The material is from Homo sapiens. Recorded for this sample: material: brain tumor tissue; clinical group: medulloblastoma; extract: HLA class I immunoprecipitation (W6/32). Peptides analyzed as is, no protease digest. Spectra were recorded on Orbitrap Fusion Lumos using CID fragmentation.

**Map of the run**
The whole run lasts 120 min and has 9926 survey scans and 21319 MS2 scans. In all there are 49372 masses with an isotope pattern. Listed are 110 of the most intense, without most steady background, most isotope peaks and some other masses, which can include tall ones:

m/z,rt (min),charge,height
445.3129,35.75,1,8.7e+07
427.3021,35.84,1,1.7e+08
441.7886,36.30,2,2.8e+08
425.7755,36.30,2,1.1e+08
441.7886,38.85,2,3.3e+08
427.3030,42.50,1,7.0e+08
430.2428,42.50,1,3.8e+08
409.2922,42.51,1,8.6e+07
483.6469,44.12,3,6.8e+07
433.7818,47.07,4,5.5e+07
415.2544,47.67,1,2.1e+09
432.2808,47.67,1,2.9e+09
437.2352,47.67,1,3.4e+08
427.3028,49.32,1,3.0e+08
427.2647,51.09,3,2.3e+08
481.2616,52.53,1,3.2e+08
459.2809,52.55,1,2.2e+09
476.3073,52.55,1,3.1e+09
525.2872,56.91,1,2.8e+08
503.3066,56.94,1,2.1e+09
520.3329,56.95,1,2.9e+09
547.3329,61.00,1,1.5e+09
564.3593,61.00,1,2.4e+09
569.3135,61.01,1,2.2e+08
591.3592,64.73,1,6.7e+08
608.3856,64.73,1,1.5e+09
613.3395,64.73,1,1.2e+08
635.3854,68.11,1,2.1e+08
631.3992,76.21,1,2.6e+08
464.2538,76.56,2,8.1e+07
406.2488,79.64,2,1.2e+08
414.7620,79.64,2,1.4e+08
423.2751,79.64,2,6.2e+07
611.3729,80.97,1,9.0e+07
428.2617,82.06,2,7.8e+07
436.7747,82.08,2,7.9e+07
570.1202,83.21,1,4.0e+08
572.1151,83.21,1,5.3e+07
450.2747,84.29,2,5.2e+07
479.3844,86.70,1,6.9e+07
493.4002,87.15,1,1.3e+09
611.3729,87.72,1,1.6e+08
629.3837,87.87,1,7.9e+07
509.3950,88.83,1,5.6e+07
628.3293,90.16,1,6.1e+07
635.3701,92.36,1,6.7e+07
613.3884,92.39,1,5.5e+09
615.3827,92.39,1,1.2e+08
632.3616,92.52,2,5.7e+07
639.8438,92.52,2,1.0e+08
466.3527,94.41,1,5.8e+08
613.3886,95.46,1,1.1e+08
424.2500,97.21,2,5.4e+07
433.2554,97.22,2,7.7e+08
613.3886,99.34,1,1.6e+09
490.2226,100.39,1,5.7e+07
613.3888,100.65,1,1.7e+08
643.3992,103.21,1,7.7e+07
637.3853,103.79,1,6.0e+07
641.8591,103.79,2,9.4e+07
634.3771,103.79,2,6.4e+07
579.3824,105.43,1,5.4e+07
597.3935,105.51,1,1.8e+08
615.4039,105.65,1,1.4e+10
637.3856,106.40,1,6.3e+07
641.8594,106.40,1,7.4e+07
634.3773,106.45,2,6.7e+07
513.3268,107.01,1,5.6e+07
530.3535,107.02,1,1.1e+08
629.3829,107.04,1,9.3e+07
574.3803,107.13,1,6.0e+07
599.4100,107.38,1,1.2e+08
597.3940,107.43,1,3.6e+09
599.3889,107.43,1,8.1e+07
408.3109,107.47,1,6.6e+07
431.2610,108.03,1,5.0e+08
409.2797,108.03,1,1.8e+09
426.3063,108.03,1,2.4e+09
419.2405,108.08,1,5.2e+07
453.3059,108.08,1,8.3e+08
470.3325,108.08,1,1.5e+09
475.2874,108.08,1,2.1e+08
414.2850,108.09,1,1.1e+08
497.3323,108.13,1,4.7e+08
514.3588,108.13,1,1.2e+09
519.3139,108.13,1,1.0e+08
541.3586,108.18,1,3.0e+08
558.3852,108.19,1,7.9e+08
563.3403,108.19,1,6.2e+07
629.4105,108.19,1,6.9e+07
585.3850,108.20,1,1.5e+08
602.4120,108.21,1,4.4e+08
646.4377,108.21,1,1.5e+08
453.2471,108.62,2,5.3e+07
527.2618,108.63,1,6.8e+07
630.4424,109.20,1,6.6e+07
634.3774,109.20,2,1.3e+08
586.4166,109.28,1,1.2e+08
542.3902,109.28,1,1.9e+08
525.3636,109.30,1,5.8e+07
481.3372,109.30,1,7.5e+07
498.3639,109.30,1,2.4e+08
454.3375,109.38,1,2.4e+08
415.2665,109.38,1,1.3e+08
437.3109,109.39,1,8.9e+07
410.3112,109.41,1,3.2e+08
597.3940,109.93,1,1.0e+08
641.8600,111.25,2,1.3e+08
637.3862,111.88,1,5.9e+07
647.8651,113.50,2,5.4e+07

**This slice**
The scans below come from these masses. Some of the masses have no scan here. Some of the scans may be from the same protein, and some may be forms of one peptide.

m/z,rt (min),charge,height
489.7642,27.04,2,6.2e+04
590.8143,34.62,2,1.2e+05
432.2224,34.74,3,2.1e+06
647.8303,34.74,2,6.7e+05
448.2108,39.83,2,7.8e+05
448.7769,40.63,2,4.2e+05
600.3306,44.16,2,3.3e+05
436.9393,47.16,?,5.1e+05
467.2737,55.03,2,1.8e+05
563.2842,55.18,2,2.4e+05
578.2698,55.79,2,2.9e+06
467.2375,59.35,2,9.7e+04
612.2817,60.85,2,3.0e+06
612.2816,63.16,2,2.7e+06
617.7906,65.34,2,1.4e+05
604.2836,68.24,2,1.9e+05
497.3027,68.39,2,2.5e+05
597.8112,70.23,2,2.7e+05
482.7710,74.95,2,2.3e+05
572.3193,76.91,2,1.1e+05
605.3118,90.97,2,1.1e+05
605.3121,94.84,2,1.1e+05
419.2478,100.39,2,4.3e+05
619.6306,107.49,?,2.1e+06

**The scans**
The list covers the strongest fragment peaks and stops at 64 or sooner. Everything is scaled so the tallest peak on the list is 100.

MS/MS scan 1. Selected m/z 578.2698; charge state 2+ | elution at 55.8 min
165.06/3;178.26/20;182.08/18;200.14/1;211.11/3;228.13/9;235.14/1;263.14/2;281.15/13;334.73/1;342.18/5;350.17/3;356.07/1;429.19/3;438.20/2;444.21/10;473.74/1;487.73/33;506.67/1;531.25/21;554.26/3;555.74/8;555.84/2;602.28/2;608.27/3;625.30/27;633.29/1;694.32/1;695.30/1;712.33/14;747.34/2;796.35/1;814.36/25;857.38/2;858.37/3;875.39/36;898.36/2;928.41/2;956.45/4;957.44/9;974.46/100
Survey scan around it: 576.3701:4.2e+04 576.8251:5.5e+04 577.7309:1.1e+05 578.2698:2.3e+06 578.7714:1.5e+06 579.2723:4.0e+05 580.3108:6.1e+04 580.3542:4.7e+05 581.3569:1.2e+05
What each peak is: 182.08: y1, 281.15: y2, 444.21: y3, 531.25: y4, 602.28: y5, 814.36: y7, 928.41: y8, 228.13: b2, 342.18: b3, 554.26: b5, 625.30: b6, 712.33: b7, 875.39: b8, 974.46: b9, 263.14: y2-18, 796.35: y7-18, 211.11: b2-17, 608.27: b6-17, 694.32: b7-18, 695.30: b7-17, 857.38: b8-18, 858.37: b8-17, 956.45: b9-18, 957.44: b9-17, 200.14: a2, 350.17: internal SYV, 633.29: internal PDASYV
Potential peptides:
1) NLNPDASYVY, probability 0.99
Protein: Phosphoserine aminotransferase (PSAT1, Q9Y617)

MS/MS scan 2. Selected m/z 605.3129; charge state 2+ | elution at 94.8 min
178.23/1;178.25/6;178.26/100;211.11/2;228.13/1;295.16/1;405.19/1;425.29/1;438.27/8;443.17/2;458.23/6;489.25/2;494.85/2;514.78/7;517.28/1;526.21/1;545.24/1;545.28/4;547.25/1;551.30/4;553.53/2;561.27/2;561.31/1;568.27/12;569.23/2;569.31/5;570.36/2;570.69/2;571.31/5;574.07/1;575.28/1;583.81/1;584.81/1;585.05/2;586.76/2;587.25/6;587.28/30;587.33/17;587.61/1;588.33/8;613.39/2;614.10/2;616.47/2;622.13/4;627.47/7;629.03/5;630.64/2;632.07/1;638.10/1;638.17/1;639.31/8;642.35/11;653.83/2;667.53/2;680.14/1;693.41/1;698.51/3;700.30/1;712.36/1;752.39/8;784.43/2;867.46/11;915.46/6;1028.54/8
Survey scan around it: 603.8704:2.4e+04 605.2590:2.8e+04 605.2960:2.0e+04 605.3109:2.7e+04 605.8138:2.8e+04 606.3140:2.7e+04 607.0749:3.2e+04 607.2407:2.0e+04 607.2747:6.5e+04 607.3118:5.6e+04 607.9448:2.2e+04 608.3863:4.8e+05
What each peak is: 295.16: y2, 458.23: y3, 571.31: y4, 642.35: y5, 867.46: y8, 228.13: b2, 568.27: b6, 639.31: b7, 752.39: b8, 915.46: b9, 1028.54: b10, 211.11: b2-17
Potential peptides:
1) NLDPGAALYLY, probability 0.99
Protein: BarH-like 1 homeobox protein (BARHL1, Q9BZE3)

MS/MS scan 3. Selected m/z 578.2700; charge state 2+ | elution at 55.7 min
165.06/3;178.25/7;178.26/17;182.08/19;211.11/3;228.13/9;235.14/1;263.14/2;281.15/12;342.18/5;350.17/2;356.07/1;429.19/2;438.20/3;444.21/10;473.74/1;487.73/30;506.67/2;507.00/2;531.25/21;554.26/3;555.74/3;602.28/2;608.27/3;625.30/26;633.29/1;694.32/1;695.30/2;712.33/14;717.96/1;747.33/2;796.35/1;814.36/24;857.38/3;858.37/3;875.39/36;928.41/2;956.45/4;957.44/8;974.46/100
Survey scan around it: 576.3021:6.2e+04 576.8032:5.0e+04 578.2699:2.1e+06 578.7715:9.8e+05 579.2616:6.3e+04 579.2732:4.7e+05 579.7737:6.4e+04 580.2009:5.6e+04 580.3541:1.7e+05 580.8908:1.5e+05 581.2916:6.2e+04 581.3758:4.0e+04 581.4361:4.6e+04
The same precursor as scan 1 and at about the same time. Recurring here: scan 1's b9, y1, y2, y3, y4, y5, y7 and y8.
What each peak is: 182.08: y1, 281.15: y2, 444.21: y3, 531.25: y4, 602.28: y5, 814.36: y7, 928.41: y8, 228.13: b2, 342.18: b3, 554.26: b5, 625.30: b6, 712.33: b7, 875.39: b8, 974.46: b9, 263.14: y2-18, 796.35: y7-18, 211.11: b2-17, 608.27: b6-17, 694.32: b7-18, 695.30: b7-17, 857.38: b8-18, 858.37: b8-17, 956.45: b9-18, 957.44: b9-17, 350.17: internal SYV, 633.29: internal PDASYV
Potential peptides:
1) NLNPDASYVY, probability 0.99
Protein: Phosphoserine aminotransferase (PSAT1, Q9Y617)

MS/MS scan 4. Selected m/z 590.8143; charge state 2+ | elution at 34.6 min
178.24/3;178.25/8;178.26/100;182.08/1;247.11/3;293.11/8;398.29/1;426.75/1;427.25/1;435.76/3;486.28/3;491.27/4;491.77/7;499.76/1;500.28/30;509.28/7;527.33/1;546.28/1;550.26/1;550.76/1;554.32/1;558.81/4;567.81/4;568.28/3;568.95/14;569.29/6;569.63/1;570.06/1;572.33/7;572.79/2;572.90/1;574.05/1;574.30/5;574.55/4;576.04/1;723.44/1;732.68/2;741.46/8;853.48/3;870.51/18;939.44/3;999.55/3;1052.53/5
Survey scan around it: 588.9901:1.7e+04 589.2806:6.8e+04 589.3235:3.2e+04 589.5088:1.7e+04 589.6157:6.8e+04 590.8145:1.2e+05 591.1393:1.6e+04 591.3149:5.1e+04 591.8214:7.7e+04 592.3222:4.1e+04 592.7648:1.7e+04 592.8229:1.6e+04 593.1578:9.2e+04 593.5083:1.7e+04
What each peak is: 182.08: y1, 939.44: y7, 1052.53: y8, 398.29: b3, 527.33: b4, 741.46: b6, 870.51: b7, 435.76: b7^2, 999.55: b8, 500.28: b8^2, 293.11: y2-18, 853.48: b7-17, 426.75: b7-18^2, 427.25: b7-17^2, 491.27: b8-18^2, 491.77: b8-17^2
Potential peptides:
1) KLRETLEEY, probability 0.99
Protein: Homeobox protein cut-like 1 (CUX1, P39880)

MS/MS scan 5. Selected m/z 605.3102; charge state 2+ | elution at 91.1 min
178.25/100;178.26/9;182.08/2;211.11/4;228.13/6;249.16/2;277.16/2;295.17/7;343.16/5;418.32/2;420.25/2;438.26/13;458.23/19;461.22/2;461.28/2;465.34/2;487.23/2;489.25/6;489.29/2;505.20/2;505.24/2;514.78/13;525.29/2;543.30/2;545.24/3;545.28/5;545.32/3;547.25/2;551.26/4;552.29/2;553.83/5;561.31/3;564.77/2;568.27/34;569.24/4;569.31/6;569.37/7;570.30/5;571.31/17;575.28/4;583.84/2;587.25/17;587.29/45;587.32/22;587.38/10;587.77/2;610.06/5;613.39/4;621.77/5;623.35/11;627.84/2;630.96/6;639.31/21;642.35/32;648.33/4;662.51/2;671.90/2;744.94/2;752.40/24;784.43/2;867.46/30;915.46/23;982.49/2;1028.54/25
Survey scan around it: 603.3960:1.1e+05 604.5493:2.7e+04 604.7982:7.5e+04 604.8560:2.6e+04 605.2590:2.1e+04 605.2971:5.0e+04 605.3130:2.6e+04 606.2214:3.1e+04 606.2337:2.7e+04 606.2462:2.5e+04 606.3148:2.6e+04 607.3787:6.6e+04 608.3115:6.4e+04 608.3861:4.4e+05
Same precursor as scan 2, but 4 min earlier. Shared peaks include scan 2's b8, b9, b10, y2, y3, y4, y5 and y8.
What each peak is: 182.08: y1, 295.17: y2, 458.23: y3, 571.31: y4, 642.35: y5, 867.46: y8, 982.49: y9, 228.13: b2, 343.16: b3, 568.27: b6, 639.31: b7, 752.40: b8, 915.46: b9, 1028.54: b10, 277.16: y2-18, 211.11: b2-17, 461.28: internal ALYL
Potential peptides:
1) NLDPGAALYLY, probability 0.99
Protein: BarH-like 1 homeobox protein (BARHL1, Q9BZE3)

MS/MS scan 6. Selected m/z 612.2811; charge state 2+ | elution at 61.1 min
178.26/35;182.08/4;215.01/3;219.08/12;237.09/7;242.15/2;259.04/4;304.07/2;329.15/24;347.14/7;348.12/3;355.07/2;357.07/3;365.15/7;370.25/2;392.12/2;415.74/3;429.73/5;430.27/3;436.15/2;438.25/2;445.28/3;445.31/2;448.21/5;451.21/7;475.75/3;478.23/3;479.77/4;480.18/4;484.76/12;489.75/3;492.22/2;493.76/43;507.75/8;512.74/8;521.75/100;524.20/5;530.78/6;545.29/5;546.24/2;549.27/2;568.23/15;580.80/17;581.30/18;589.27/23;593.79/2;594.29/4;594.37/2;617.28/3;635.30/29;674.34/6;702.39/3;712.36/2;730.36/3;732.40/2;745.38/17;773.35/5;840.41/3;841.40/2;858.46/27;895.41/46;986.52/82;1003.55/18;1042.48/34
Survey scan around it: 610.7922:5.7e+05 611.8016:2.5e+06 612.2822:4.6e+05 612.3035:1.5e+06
What each peak is: 182.08: y1, 329.15: y2, 492.22: y3, 589.27: y4, 773.35: y6, 451.21: b3, 635.30: b5, 895.41: b7, 448.21: b7^2, 1042.48: b8, 521.75: b8^2, 617.28: b5-18, 512.74: b8-18^2
Potential peptides:
1) RM[Oxidation]FPSPYFY, probability 0.99
Protein: BarH-like 1 homeobox protein (BARHL1, Q9BZE3) (or a close relative)

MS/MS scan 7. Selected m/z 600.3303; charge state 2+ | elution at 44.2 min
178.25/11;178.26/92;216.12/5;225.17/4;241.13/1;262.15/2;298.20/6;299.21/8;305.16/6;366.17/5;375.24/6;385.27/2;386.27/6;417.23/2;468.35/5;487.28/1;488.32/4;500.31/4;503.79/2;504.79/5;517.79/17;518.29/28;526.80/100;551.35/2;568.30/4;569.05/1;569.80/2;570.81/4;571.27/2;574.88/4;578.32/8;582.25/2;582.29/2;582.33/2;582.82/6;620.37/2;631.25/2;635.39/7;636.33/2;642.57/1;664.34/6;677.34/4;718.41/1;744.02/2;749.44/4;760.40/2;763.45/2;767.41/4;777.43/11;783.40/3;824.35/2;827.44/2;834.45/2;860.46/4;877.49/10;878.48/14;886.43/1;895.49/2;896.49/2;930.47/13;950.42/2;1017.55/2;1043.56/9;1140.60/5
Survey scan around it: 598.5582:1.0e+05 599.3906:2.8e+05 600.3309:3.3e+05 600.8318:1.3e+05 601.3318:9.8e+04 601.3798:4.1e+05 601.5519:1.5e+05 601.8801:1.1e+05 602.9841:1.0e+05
What each peak is: 767.41: y7, 930.47: y8, 1043.56: y9, 664.34: b6, 777.43: b7, 878.48: b8, 517.79: b9^2, 305.16: y2-17, 760.40: b7-17, 860.46: b8-18, 1017.55: b9-17, 749.44: a7
Potential peptides:
1) RLYGSSLTRF, probability 0.99
Protein: Terminal uridylyltransferase 4 (TUT4, Q5TAX3)

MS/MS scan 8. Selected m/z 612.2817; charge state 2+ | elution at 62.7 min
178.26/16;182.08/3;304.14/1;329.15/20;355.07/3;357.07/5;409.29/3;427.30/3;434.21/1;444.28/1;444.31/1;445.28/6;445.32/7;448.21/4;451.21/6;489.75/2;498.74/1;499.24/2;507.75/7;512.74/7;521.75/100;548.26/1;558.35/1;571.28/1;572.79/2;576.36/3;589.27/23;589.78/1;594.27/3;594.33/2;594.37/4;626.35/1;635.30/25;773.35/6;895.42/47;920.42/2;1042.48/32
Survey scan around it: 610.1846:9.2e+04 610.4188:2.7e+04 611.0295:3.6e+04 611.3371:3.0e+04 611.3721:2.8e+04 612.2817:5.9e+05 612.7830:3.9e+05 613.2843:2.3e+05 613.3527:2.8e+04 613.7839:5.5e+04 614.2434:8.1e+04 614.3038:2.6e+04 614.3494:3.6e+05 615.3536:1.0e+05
Same precursor as scan 6, but 2 min later. Recurring here: scan 6's b7, b7^2, b8, b8^2, y1, y2, y4 and y6.
What each peak is: 182.08: y1, 329.15: y2, 589.27: y4, 773.35: y6, 920.42: y7, 304.14: b2, 451.21: b3, 548.26: b4, 635.30: b5, 895.42: b7, 448.21: b7^2, 1042.48: b8, 521.75: b8^2, 512.74: b8-18^2
Potential peptides:
1) RM[Oxidation]FPSPYFY, probability 0.99
Protein: BarH-like 1 homeobox protein (BARHL1, Q9BZE3) (or a close relative)

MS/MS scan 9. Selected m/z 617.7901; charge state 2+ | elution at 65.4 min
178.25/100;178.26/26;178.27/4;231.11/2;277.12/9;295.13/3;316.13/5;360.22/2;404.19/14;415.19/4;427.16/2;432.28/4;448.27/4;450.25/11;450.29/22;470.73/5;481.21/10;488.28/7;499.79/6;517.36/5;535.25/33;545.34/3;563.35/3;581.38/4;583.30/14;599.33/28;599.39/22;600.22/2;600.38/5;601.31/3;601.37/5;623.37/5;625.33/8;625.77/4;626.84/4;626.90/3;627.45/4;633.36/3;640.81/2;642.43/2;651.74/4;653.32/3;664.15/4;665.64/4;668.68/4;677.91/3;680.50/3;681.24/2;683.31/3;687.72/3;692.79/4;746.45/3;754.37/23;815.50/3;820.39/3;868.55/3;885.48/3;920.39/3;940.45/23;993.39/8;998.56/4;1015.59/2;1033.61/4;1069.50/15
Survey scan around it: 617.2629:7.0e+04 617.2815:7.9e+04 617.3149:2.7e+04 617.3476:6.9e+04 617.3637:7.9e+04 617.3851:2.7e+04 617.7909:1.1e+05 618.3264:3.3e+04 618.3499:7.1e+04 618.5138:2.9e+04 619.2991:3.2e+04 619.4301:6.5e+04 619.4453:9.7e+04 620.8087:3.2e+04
What each peak is: 295.13: y2, 481.21: y3, 820.39: y6, 415.19: b3, 625.33: b5, 754.37: b6, 940.45: b7, 470.73: b7^2, 1069.50: b8, 535.25: b8^2, 277.12: y2-18
Potential peptides:
1) REEPIEWEF, probability 0.99
Protein: Homeobox protein cut-like 1 (CUX1, P39880)

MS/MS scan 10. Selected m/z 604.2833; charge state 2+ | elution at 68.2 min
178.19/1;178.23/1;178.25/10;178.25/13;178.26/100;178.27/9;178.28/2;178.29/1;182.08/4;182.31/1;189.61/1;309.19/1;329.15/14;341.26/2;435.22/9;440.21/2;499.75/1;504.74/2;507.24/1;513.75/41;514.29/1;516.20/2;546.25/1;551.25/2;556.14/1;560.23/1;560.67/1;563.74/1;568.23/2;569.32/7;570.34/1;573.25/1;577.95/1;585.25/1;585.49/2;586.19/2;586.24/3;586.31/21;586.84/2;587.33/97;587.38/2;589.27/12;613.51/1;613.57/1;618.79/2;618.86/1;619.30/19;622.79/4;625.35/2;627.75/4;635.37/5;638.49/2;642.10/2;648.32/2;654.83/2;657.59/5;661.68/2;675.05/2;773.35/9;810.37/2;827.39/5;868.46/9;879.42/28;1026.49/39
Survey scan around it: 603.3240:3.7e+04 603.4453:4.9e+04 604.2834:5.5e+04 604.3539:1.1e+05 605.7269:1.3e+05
Relative to scan 6, this peptide measures about 16.00 Da lighter. Shared peaks include scan 6's y1, y2, y4 and y6. Shifted by that mass, divided by the ion's charge: scan 6's b3 to 435.22, b5 to 619.30, b7 to 879.42, b7^2 to 440.21, b8 to 1026.49.
What each peak is: 182.08: y1, 329.15: y2, 589.27: y4, 773.35: y6, 435.22: b3, 619.30: b5, 879.42: b7, 440.21: b7^2, 1026.49: b8, 513.75: b8^2, 504.74: b8-18^2
Potential peptides:
1) RMFPSPYFY, probability 0.99
Protein: BarH-like 1 homeobox protein (BARHL1, Q9BZE3) (or a close relative)

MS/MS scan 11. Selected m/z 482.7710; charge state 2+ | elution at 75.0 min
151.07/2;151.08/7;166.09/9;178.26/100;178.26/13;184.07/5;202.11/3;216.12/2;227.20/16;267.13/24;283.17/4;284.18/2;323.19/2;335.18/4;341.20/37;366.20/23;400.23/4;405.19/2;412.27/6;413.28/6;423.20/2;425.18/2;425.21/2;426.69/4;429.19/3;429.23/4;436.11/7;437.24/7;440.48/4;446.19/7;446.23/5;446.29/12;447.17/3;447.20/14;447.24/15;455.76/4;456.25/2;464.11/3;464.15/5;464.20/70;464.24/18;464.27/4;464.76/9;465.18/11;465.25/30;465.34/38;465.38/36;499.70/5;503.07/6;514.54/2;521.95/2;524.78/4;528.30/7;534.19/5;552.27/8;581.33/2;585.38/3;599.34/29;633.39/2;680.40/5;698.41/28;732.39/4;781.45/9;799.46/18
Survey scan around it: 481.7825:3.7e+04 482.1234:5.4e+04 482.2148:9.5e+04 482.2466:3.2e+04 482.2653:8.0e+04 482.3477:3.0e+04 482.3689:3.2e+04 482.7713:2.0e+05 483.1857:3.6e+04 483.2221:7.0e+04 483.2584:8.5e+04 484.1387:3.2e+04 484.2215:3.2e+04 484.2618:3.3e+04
What each peak is: 166.09: y1, 267.13: y2, 366.20: y3, 437.24: y4, 552.27: y5, 413.28: b4, 528.30: b5, 599.34: b6, 698.41: b7, 799.46: b8, 732.39: y7-18, 581.33: b6-18, 680.40: b7-18, 781.45: b8-18
Potential peptides:
1) ITVVDAVTF, probability 0.99
Protein: NBAS subunit of NRZ tethering complex (NBAS, A2RRP1)

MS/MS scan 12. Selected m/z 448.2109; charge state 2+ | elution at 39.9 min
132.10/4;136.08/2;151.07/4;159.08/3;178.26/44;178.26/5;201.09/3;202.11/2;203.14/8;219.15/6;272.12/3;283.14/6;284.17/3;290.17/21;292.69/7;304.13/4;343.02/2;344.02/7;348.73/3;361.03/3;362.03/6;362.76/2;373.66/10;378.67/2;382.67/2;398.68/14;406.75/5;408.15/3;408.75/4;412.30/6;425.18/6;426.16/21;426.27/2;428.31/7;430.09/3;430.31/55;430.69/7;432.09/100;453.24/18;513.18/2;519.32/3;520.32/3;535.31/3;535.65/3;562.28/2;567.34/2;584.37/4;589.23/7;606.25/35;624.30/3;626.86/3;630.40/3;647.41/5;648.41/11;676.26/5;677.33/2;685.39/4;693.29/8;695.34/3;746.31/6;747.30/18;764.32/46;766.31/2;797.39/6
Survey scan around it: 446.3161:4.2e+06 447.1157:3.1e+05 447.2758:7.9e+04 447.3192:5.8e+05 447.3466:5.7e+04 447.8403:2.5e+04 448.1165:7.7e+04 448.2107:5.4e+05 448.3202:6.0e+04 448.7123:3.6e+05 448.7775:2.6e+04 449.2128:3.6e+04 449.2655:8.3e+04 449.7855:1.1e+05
What each peak is: 132.10: y1, 203.14: y2, 290.17: y3, 453.24: y4, 624.30: y6, 695.34: y7, 201.09: b2, 272.12: b3, 606.25: b6, 693.29: b7, 764.32: b8, 677.33: y7-18, 425.18: b5-18, 426.16: b5-17, 589.23: b6-17, 676.26: b7-17, 746.31: b8-18, 747.30: b8-17, 136.08: imm Y
Potential peptides:
1) AEAGNYSAL, probability 0.99
Protein: BarH-like 1 homeobox protein (BARHL1, Q9BZE3) (or a close relative)

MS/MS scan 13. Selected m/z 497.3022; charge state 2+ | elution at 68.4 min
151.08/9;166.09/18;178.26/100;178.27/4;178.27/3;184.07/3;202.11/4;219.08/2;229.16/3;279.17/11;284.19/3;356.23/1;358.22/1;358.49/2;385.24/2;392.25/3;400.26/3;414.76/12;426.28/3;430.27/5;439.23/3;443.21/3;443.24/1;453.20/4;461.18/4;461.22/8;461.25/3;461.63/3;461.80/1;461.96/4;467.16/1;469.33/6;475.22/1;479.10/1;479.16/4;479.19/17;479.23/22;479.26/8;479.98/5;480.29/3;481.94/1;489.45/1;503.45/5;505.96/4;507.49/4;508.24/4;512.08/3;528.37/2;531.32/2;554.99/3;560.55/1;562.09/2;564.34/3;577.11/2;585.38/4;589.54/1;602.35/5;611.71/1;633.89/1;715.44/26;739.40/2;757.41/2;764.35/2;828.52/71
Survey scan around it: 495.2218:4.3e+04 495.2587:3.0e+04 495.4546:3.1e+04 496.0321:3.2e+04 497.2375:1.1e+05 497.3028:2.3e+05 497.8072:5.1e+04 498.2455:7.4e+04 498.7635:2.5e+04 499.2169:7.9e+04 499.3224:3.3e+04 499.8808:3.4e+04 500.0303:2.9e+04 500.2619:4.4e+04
What each peak is: 166.09: y1, 279.17: y2, 392.25: y3, 564.34: y5, 430.27: b4, 531.32: b5, 602.35: b6, 715.44: b7, 358.22: b7^2, 828.52: b8, 414.76: b8^2
Potential peptides:
1) KSTITALLF, probability 0.99
Protein: Small G protein signaling modulator 3 (SGSM3, Q96HU1)

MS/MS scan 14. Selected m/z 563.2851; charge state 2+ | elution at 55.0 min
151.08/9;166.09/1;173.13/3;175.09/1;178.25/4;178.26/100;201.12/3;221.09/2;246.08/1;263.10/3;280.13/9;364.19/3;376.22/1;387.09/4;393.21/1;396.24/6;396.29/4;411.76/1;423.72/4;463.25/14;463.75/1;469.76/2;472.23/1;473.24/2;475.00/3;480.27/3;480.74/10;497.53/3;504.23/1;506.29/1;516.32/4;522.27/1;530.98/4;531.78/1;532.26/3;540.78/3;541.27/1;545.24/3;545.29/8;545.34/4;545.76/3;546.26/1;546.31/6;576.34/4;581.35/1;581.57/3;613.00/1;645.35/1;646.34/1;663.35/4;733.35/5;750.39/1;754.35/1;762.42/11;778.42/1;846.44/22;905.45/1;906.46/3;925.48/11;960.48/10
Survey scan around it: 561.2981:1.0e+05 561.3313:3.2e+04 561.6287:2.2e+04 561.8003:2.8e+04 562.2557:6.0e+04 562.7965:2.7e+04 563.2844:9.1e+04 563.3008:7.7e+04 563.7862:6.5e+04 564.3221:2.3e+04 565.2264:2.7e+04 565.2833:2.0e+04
What each peak is: 166.09: y1, 280.13: y2, 393.21: y3, 506.29: y4, 473.24: b4, 733.35: b6, 846.44: b7, 423.72: b7^2, 960.48: b8, 480.74: b8^2, 263.10: y2-17, 472.23: b8-17^2
Potential peptides:
1) KTNEM[Oxidation]LLNF, probability 0.99
Protein: KxDL motif-containing protein 1 (KXD1, Q9BQD3)

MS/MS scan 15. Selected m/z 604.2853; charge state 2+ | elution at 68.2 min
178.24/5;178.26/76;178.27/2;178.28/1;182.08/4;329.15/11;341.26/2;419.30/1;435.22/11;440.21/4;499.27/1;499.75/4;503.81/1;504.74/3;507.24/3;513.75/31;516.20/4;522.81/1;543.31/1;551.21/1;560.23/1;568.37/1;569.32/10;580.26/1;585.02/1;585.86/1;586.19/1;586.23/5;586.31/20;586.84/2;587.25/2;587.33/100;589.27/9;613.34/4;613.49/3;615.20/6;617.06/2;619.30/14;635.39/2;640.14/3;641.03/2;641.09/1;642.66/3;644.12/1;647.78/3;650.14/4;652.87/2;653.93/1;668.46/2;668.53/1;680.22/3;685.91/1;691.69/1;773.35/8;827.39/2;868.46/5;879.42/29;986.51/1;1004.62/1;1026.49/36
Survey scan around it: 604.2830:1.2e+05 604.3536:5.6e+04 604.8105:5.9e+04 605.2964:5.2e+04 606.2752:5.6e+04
Same precursor as scan 10 and at about the same time. Recurring here: scan 10's b7, b7^2, b8, b8^2, y1, y2, y4 and y6.
What each peak is: 182.08: y1, 329.15: y2, 589.27: y4, 773.35: y6, 435.22: b3, 619.30: b5, 879.42: b7, 440.21: b7^2, 1026.49: b8, 513.75: b8^2, 504.74: b8-18^2
Potential peptides:
1) RMFPSPYFY, probability 0.98
Protein: BarH-like 1 homeobox protein (BARHL1, Q9BZE3) (or a close relative)

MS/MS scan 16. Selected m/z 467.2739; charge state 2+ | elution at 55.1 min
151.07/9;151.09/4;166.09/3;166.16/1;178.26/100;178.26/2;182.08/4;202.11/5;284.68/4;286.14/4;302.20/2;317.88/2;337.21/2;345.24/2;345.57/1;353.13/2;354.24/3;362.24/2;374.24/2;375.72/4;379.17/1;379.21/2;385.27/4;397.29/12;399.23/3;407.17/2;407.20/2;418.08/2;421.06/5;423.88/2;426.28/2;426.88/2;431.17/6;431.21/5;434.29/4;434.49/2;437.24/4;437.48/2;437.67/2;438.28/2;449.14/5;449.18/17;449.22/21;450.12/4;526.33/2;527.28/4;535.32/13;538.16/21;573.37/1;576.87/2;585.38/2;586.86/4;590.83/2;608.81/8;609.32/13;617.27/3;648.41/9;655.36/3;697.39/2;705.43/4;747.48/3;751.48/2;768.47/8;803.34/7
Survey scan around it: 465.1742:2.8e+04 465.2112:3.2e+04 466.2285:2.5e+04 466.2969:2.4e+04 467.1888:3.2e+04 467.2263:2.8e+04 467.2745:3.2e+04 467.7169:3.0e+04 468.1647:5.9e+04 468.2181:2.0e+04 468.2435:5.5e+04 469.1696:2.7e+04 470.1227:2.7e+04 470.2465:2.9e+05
What each peak is: 166.09: y1, 535.32: y4, 648.41: y5, 705.43: y6, 286.14: b3, 399.23: b4, 527.28: b5, 768.47: b7
Potential peptides:
1) VEGLQKIF, probability 0.55
2) GDLLKIQF, probability 0.20
3) PTSLQKLF, probability 0.05
Protein: Ankyrin repeat domain-containing protein 45 (ANKRD45, Q5TZF3), if the peptide is right

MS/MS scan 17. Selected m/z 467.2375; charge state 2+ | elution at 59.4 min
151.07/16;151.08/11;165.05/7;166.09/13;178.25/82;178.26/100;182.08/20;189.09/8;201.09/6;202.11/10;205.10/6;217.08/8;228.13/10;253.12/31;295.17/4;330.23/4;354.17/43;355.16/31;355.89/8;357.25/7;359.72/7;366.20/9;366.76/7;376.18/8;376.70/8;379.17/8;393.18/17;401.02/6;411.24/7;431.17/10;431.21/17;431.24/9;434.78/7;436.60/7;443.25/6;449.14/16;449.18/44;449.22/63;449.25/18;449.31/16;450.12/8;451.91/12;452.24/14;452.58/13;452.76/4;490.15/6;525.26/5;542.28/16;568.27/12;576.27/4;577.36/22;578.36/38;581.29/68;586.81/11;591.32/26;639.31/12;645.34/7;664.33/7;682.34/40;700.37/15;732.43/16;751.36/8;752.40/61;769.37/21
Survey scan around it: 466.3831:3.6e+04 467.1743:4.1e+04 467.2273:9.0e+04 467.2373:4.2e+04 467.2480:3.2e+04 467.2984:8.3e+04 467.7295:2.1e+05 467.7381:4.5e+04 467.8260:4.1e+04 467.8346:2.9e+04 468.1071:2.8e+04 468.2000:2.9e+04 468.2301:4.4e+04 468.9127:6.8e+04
Relative to scan 5, this peptide measures about 276.15 Da lighter. The peaks in common include that scan's b2, b6, b7, b8, y1 and y2. Shifted by that mass: scan 5's y5 to 366.20 (y3 here), y8 to 591.32 (y6 here).
What each peak is: 182.08: y1, 295.17: y2, 366.20: y3, 591.32: y6, 228.13: b2, 568.27: b6, 639.31: b7, 752.40: b8
Potential peptides:
1) NLDPGAALY, probability 0.90
Protein: BarH-like 1 homeobox protein (BARHL1, Q9BZE3)
Probable co-eluting peptide: SEGPPLTSF, charge 2, m/z 467.73; its peaks: 166.09: y1, 217.08: b2, 253.12: y2, 354.17: y3, 581.29: b6, 682.34: b7, 769.37: b8

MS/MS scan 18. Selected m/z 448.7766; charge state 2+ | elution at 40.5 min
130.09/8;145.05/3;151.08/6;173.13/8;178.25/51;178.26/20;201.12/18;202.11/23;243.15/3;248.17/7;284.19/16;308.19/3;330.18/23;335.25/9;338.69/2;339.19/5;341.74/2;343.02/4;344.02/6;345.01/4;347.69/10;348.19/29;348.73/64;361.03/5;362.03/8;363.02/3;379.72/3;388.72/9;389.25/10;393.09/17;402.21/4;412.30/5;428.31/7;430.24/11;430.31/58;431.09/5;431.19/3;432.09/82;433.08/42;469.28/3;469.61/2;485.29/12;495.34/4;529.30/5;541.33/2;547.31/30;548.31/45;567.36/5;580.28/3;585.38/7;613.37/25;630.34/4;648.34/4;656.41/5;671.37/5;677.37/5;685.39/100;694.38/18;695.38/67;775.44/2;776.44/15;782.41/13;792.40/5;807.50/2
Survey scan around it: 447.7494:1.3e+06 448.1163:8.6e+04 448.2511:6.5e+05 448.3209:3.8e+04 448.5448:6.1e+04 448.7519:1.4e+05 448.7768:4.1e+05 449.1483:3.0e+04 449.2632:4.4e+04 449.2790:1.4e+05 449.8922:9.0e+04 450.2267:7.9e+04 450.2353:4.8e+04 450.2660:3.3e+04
What each peak is: nothing assigned
Potential peptides: no confident match

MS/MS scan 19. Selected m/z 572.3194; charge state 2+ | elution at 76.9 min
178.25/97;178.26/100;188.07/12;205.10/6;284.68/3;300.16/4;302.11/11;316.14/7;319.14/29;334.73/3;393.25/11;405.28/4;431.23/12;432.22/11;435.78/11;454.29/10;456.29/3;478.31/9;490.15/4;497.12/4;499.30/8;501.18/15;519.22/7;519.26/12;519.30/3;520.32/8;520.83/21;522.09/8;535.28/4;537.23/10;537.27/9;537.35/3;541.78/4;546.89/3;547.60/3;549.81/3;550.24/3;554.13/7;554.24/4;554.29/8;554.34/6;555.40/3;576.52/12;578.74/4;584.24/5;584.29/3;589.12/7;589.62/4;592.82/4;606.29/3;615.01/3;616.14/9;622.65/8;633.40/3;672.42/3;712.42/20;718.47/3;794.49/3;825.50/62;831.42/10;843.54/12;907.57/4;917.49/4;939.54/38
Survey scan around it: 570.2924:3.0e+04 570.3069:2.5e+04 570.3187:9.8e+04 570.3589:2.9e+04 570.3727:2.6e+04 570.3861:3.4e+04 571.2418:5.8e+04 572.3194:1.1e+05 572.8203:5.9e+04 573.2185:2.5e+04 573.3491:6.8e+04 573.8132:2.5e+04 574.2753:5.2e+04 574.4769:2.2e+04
What each peak is: 205.10: y1, 319.14: y2, 432.22: y3, 831.42: y6, 499.30: b4, 712.42: b6, 825.50: b7, 939.54: b8, 302.11: y2-17
Potential peptides:
1) KAIWNVINW, probability 0.99
Protein: Superoxide dismutase [Mn], mitochondrial (SOD2, P04179)

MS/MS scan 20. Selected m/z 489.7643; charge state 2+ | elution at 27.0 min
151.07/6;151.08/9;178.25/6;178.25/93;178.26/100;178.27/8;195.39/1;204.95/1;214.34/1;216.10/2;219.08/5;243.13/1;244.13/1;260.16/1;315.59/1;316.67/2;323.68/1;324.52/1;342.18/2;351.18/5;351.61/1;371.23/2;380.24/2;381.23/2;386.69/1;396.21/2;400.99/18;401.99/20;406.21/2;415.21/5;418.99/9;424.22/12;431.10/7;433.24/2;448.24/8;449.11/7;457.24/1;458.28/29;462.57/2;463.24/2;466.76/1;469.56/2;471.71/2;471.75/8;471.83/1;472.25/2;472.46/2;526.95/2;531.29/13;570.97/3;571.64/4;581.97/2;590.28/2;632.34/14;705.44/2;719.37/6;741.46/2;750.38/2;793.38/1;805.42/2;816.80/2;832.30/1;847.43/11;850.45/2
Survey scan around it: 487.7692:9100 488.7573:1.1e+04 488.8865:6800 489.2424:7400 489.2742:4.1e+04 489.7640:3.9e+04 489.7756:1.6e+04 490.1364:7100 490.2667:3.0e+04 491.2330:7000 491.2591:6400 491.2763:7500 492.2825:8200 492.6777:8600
What each peak is: 260.16: y2, 448.24: y4, 531.29: b5, 632.34: b6, 316.67: b6^2, 719.37: b7, 847.43: b8, 424.22: b8^2, 243.13: y2-17, 351.18: b7-18^2, 415.21: b8-18^2
Potential peptides:
1) RSTSVTSQI, probability 0.95
Protein: Serine/threonine-protein kinase TAO1 (TAOK1, Q7L7X3)

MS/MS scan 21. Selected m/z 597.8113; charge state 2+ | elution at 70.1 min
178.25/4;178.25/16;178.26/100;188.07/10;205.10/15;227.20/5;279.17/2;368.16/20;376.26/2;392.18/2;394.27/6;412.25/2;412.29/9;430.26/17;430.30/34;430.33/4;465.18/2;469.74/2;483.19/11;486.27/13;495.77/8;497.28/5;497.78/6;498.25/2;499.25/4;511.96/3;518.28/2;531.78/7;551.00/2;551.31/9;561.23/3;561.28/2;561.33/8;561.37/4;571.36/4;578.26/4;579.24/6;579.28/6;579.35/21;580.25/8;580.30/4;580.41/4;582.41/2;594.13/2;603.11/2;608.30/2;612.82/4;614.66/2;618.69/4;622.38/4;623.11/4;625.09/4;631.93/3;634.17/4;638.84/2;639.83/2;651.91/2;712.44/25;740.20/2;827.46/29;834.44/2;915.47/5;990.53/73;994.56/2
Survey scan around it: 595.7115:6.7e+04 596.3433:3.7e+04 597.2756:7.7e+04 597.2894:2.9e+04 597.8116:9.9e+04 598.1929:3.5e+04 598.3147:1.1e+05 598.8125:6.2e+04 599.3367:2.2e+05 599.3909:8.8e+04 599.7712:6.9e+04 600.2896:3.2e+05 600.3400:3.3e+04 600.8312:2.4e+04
What each peak is: 205.10: y1, 368.16: y2, 483.19: y3, 486.27: b4, 712.44: b6, 827.46: b7, 990.53: b8, 495.77: b8^2, 465.18: y3-18, 578.26: y4-18, 392.18: internal LDY
Potential peptides:
1) RVTEILDYW, probability 0.99
Protein: Conserved oligomeric Golgi complex subunit 4 (COG4, Q9H9E3)

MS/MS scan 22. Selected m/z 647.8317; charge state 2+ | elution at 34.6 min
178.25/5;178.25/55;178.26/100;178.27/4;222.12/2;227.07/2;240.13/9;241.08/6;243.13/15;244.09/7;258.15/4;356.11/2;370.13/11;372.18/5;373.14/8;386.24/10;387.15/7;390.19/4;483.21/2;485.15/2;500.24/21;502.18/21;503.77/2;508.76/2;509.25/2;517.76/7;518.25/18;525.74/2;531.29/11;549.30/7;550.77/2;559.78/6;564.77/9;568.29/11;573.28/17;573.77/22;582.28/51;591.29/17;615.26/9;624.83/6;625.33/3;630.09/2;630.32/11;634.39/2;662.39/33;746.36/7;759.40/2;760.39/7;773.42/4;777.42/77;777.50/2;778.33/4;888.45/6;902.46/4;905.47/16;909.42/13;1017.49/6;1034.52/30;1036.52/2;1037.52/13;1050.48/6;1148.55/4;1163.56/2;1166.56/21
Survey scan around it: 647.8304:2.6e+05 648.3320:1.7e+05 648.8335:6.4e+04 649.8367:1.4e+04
What each peak is: 390.19: y3, 518.25: y4, 746.36: y6, 909.42: y7, 1037.52: y8, 1166.56: y9, 258.15: b2, 386.24: b3, 549.30: b4, 662.39: b5, 777.42: b6, 905.47: b7, 1034.52: b8, 517.76: b8^2, 1163.56: b9, 582.28: b9^2, 243.13: y2-18, 372.18: y3-18, 500.24: y4-18, 615.26: y5-18, 1148.55: y9-18, 240.13: b2-18, 531.29: b4-18, 759.40: b6-18, 760.39: b6-17, 888.45: b7-17, 1017.49: b8-17, 508.76: b8-18^2, 509.25: b8-17^2, 573.28: b9-18^2, 573.77: b9-17^2, 244.09: internal DQ, 373.14: internal DQE, 387.15: internal QEE, 502.18: internal DQEE
Potential peptides:
1) KEKYIDQEEL, probability 0.99
Protein: Heat shock protein HSP 90-beta (HSP90AB1, P08238) (or a close relative)

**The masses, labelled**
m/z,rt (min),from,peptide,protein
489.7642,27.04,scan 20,RSTSVTSQI,TAOK1
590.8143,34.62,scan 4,KLRETLEEY,CUX1
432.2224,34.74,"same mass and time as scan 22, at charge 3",KEKYIDQEEL,HSP90AB1 (or a close relative)
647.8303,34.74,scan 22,KEKYIDQEEL,HSP90AB1 (or a close relative)
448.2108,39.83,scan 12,AEAGNYSAL,BARHL1 (or a close relative)
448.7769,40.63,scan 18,no label,-
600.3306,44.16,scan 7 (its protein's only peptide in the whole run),RLYGSSLTRF,TUT4 (rests on one peptide)
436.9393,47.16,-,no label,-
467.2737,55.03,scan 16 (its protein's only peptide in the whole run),VEGLQKIF (uncertain),"ANKRD45, if the peptide is right (rests on one peptide)"
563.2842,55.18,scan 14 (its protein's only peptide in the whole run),KTNEM[Oxidation]LLNF,KXD1 (rests on one peptide)
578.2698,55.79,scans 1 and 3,NLNPDASYVY,PSAT1
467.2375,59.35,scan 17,NLDPGAALY,BARHL1
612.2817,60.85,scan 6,RM[Oxidation]FPSPYFY,BARHL1 (or a close relative)
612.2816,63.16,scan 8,RM[Oxidation]FPSPYFY,BARHL1 (or a close relative)
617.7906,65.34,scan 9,REEPIEWEF,CUX1
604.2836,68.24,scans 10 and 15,RMFPSPYFY,BARHL1 (or a close relative)
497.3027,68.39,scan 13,KSTITALLF,SGSM3
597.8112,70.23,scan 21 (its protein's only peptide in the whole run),RVTEILDYW,COG4 (rests on one peptide)
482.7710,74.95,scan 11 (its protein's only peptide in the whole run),ITVVDAVTF,NBAS (rests on one peptide)
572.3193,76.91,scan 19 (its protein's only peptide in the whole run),KAIWNVINW,SOD2 (rests on one peptide)
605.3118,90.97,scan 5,NLDPGAALYLY,BARHL1
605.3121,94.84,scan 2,NLDPGAALYLY,BARHL1
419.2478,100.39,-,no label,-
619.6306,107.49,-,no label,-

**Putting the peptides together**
- Scans 2, 5, 6, 8, 10, 12, 15 and 17: 4 peptides of BarH-like 1 homeobox protein (BARHL1, Q9BZE3). These scans cover residues 245-253, 255-263 and 270-280 of its 327 residues. 2 of the peptides could also come from a close relative.
- Scans 4 and 9: 2 peptides of Homeobox protein cut-like 1 (CUX1, P39880). These scans cover residues 117-125 and 1497-1505 of its 1505 residues.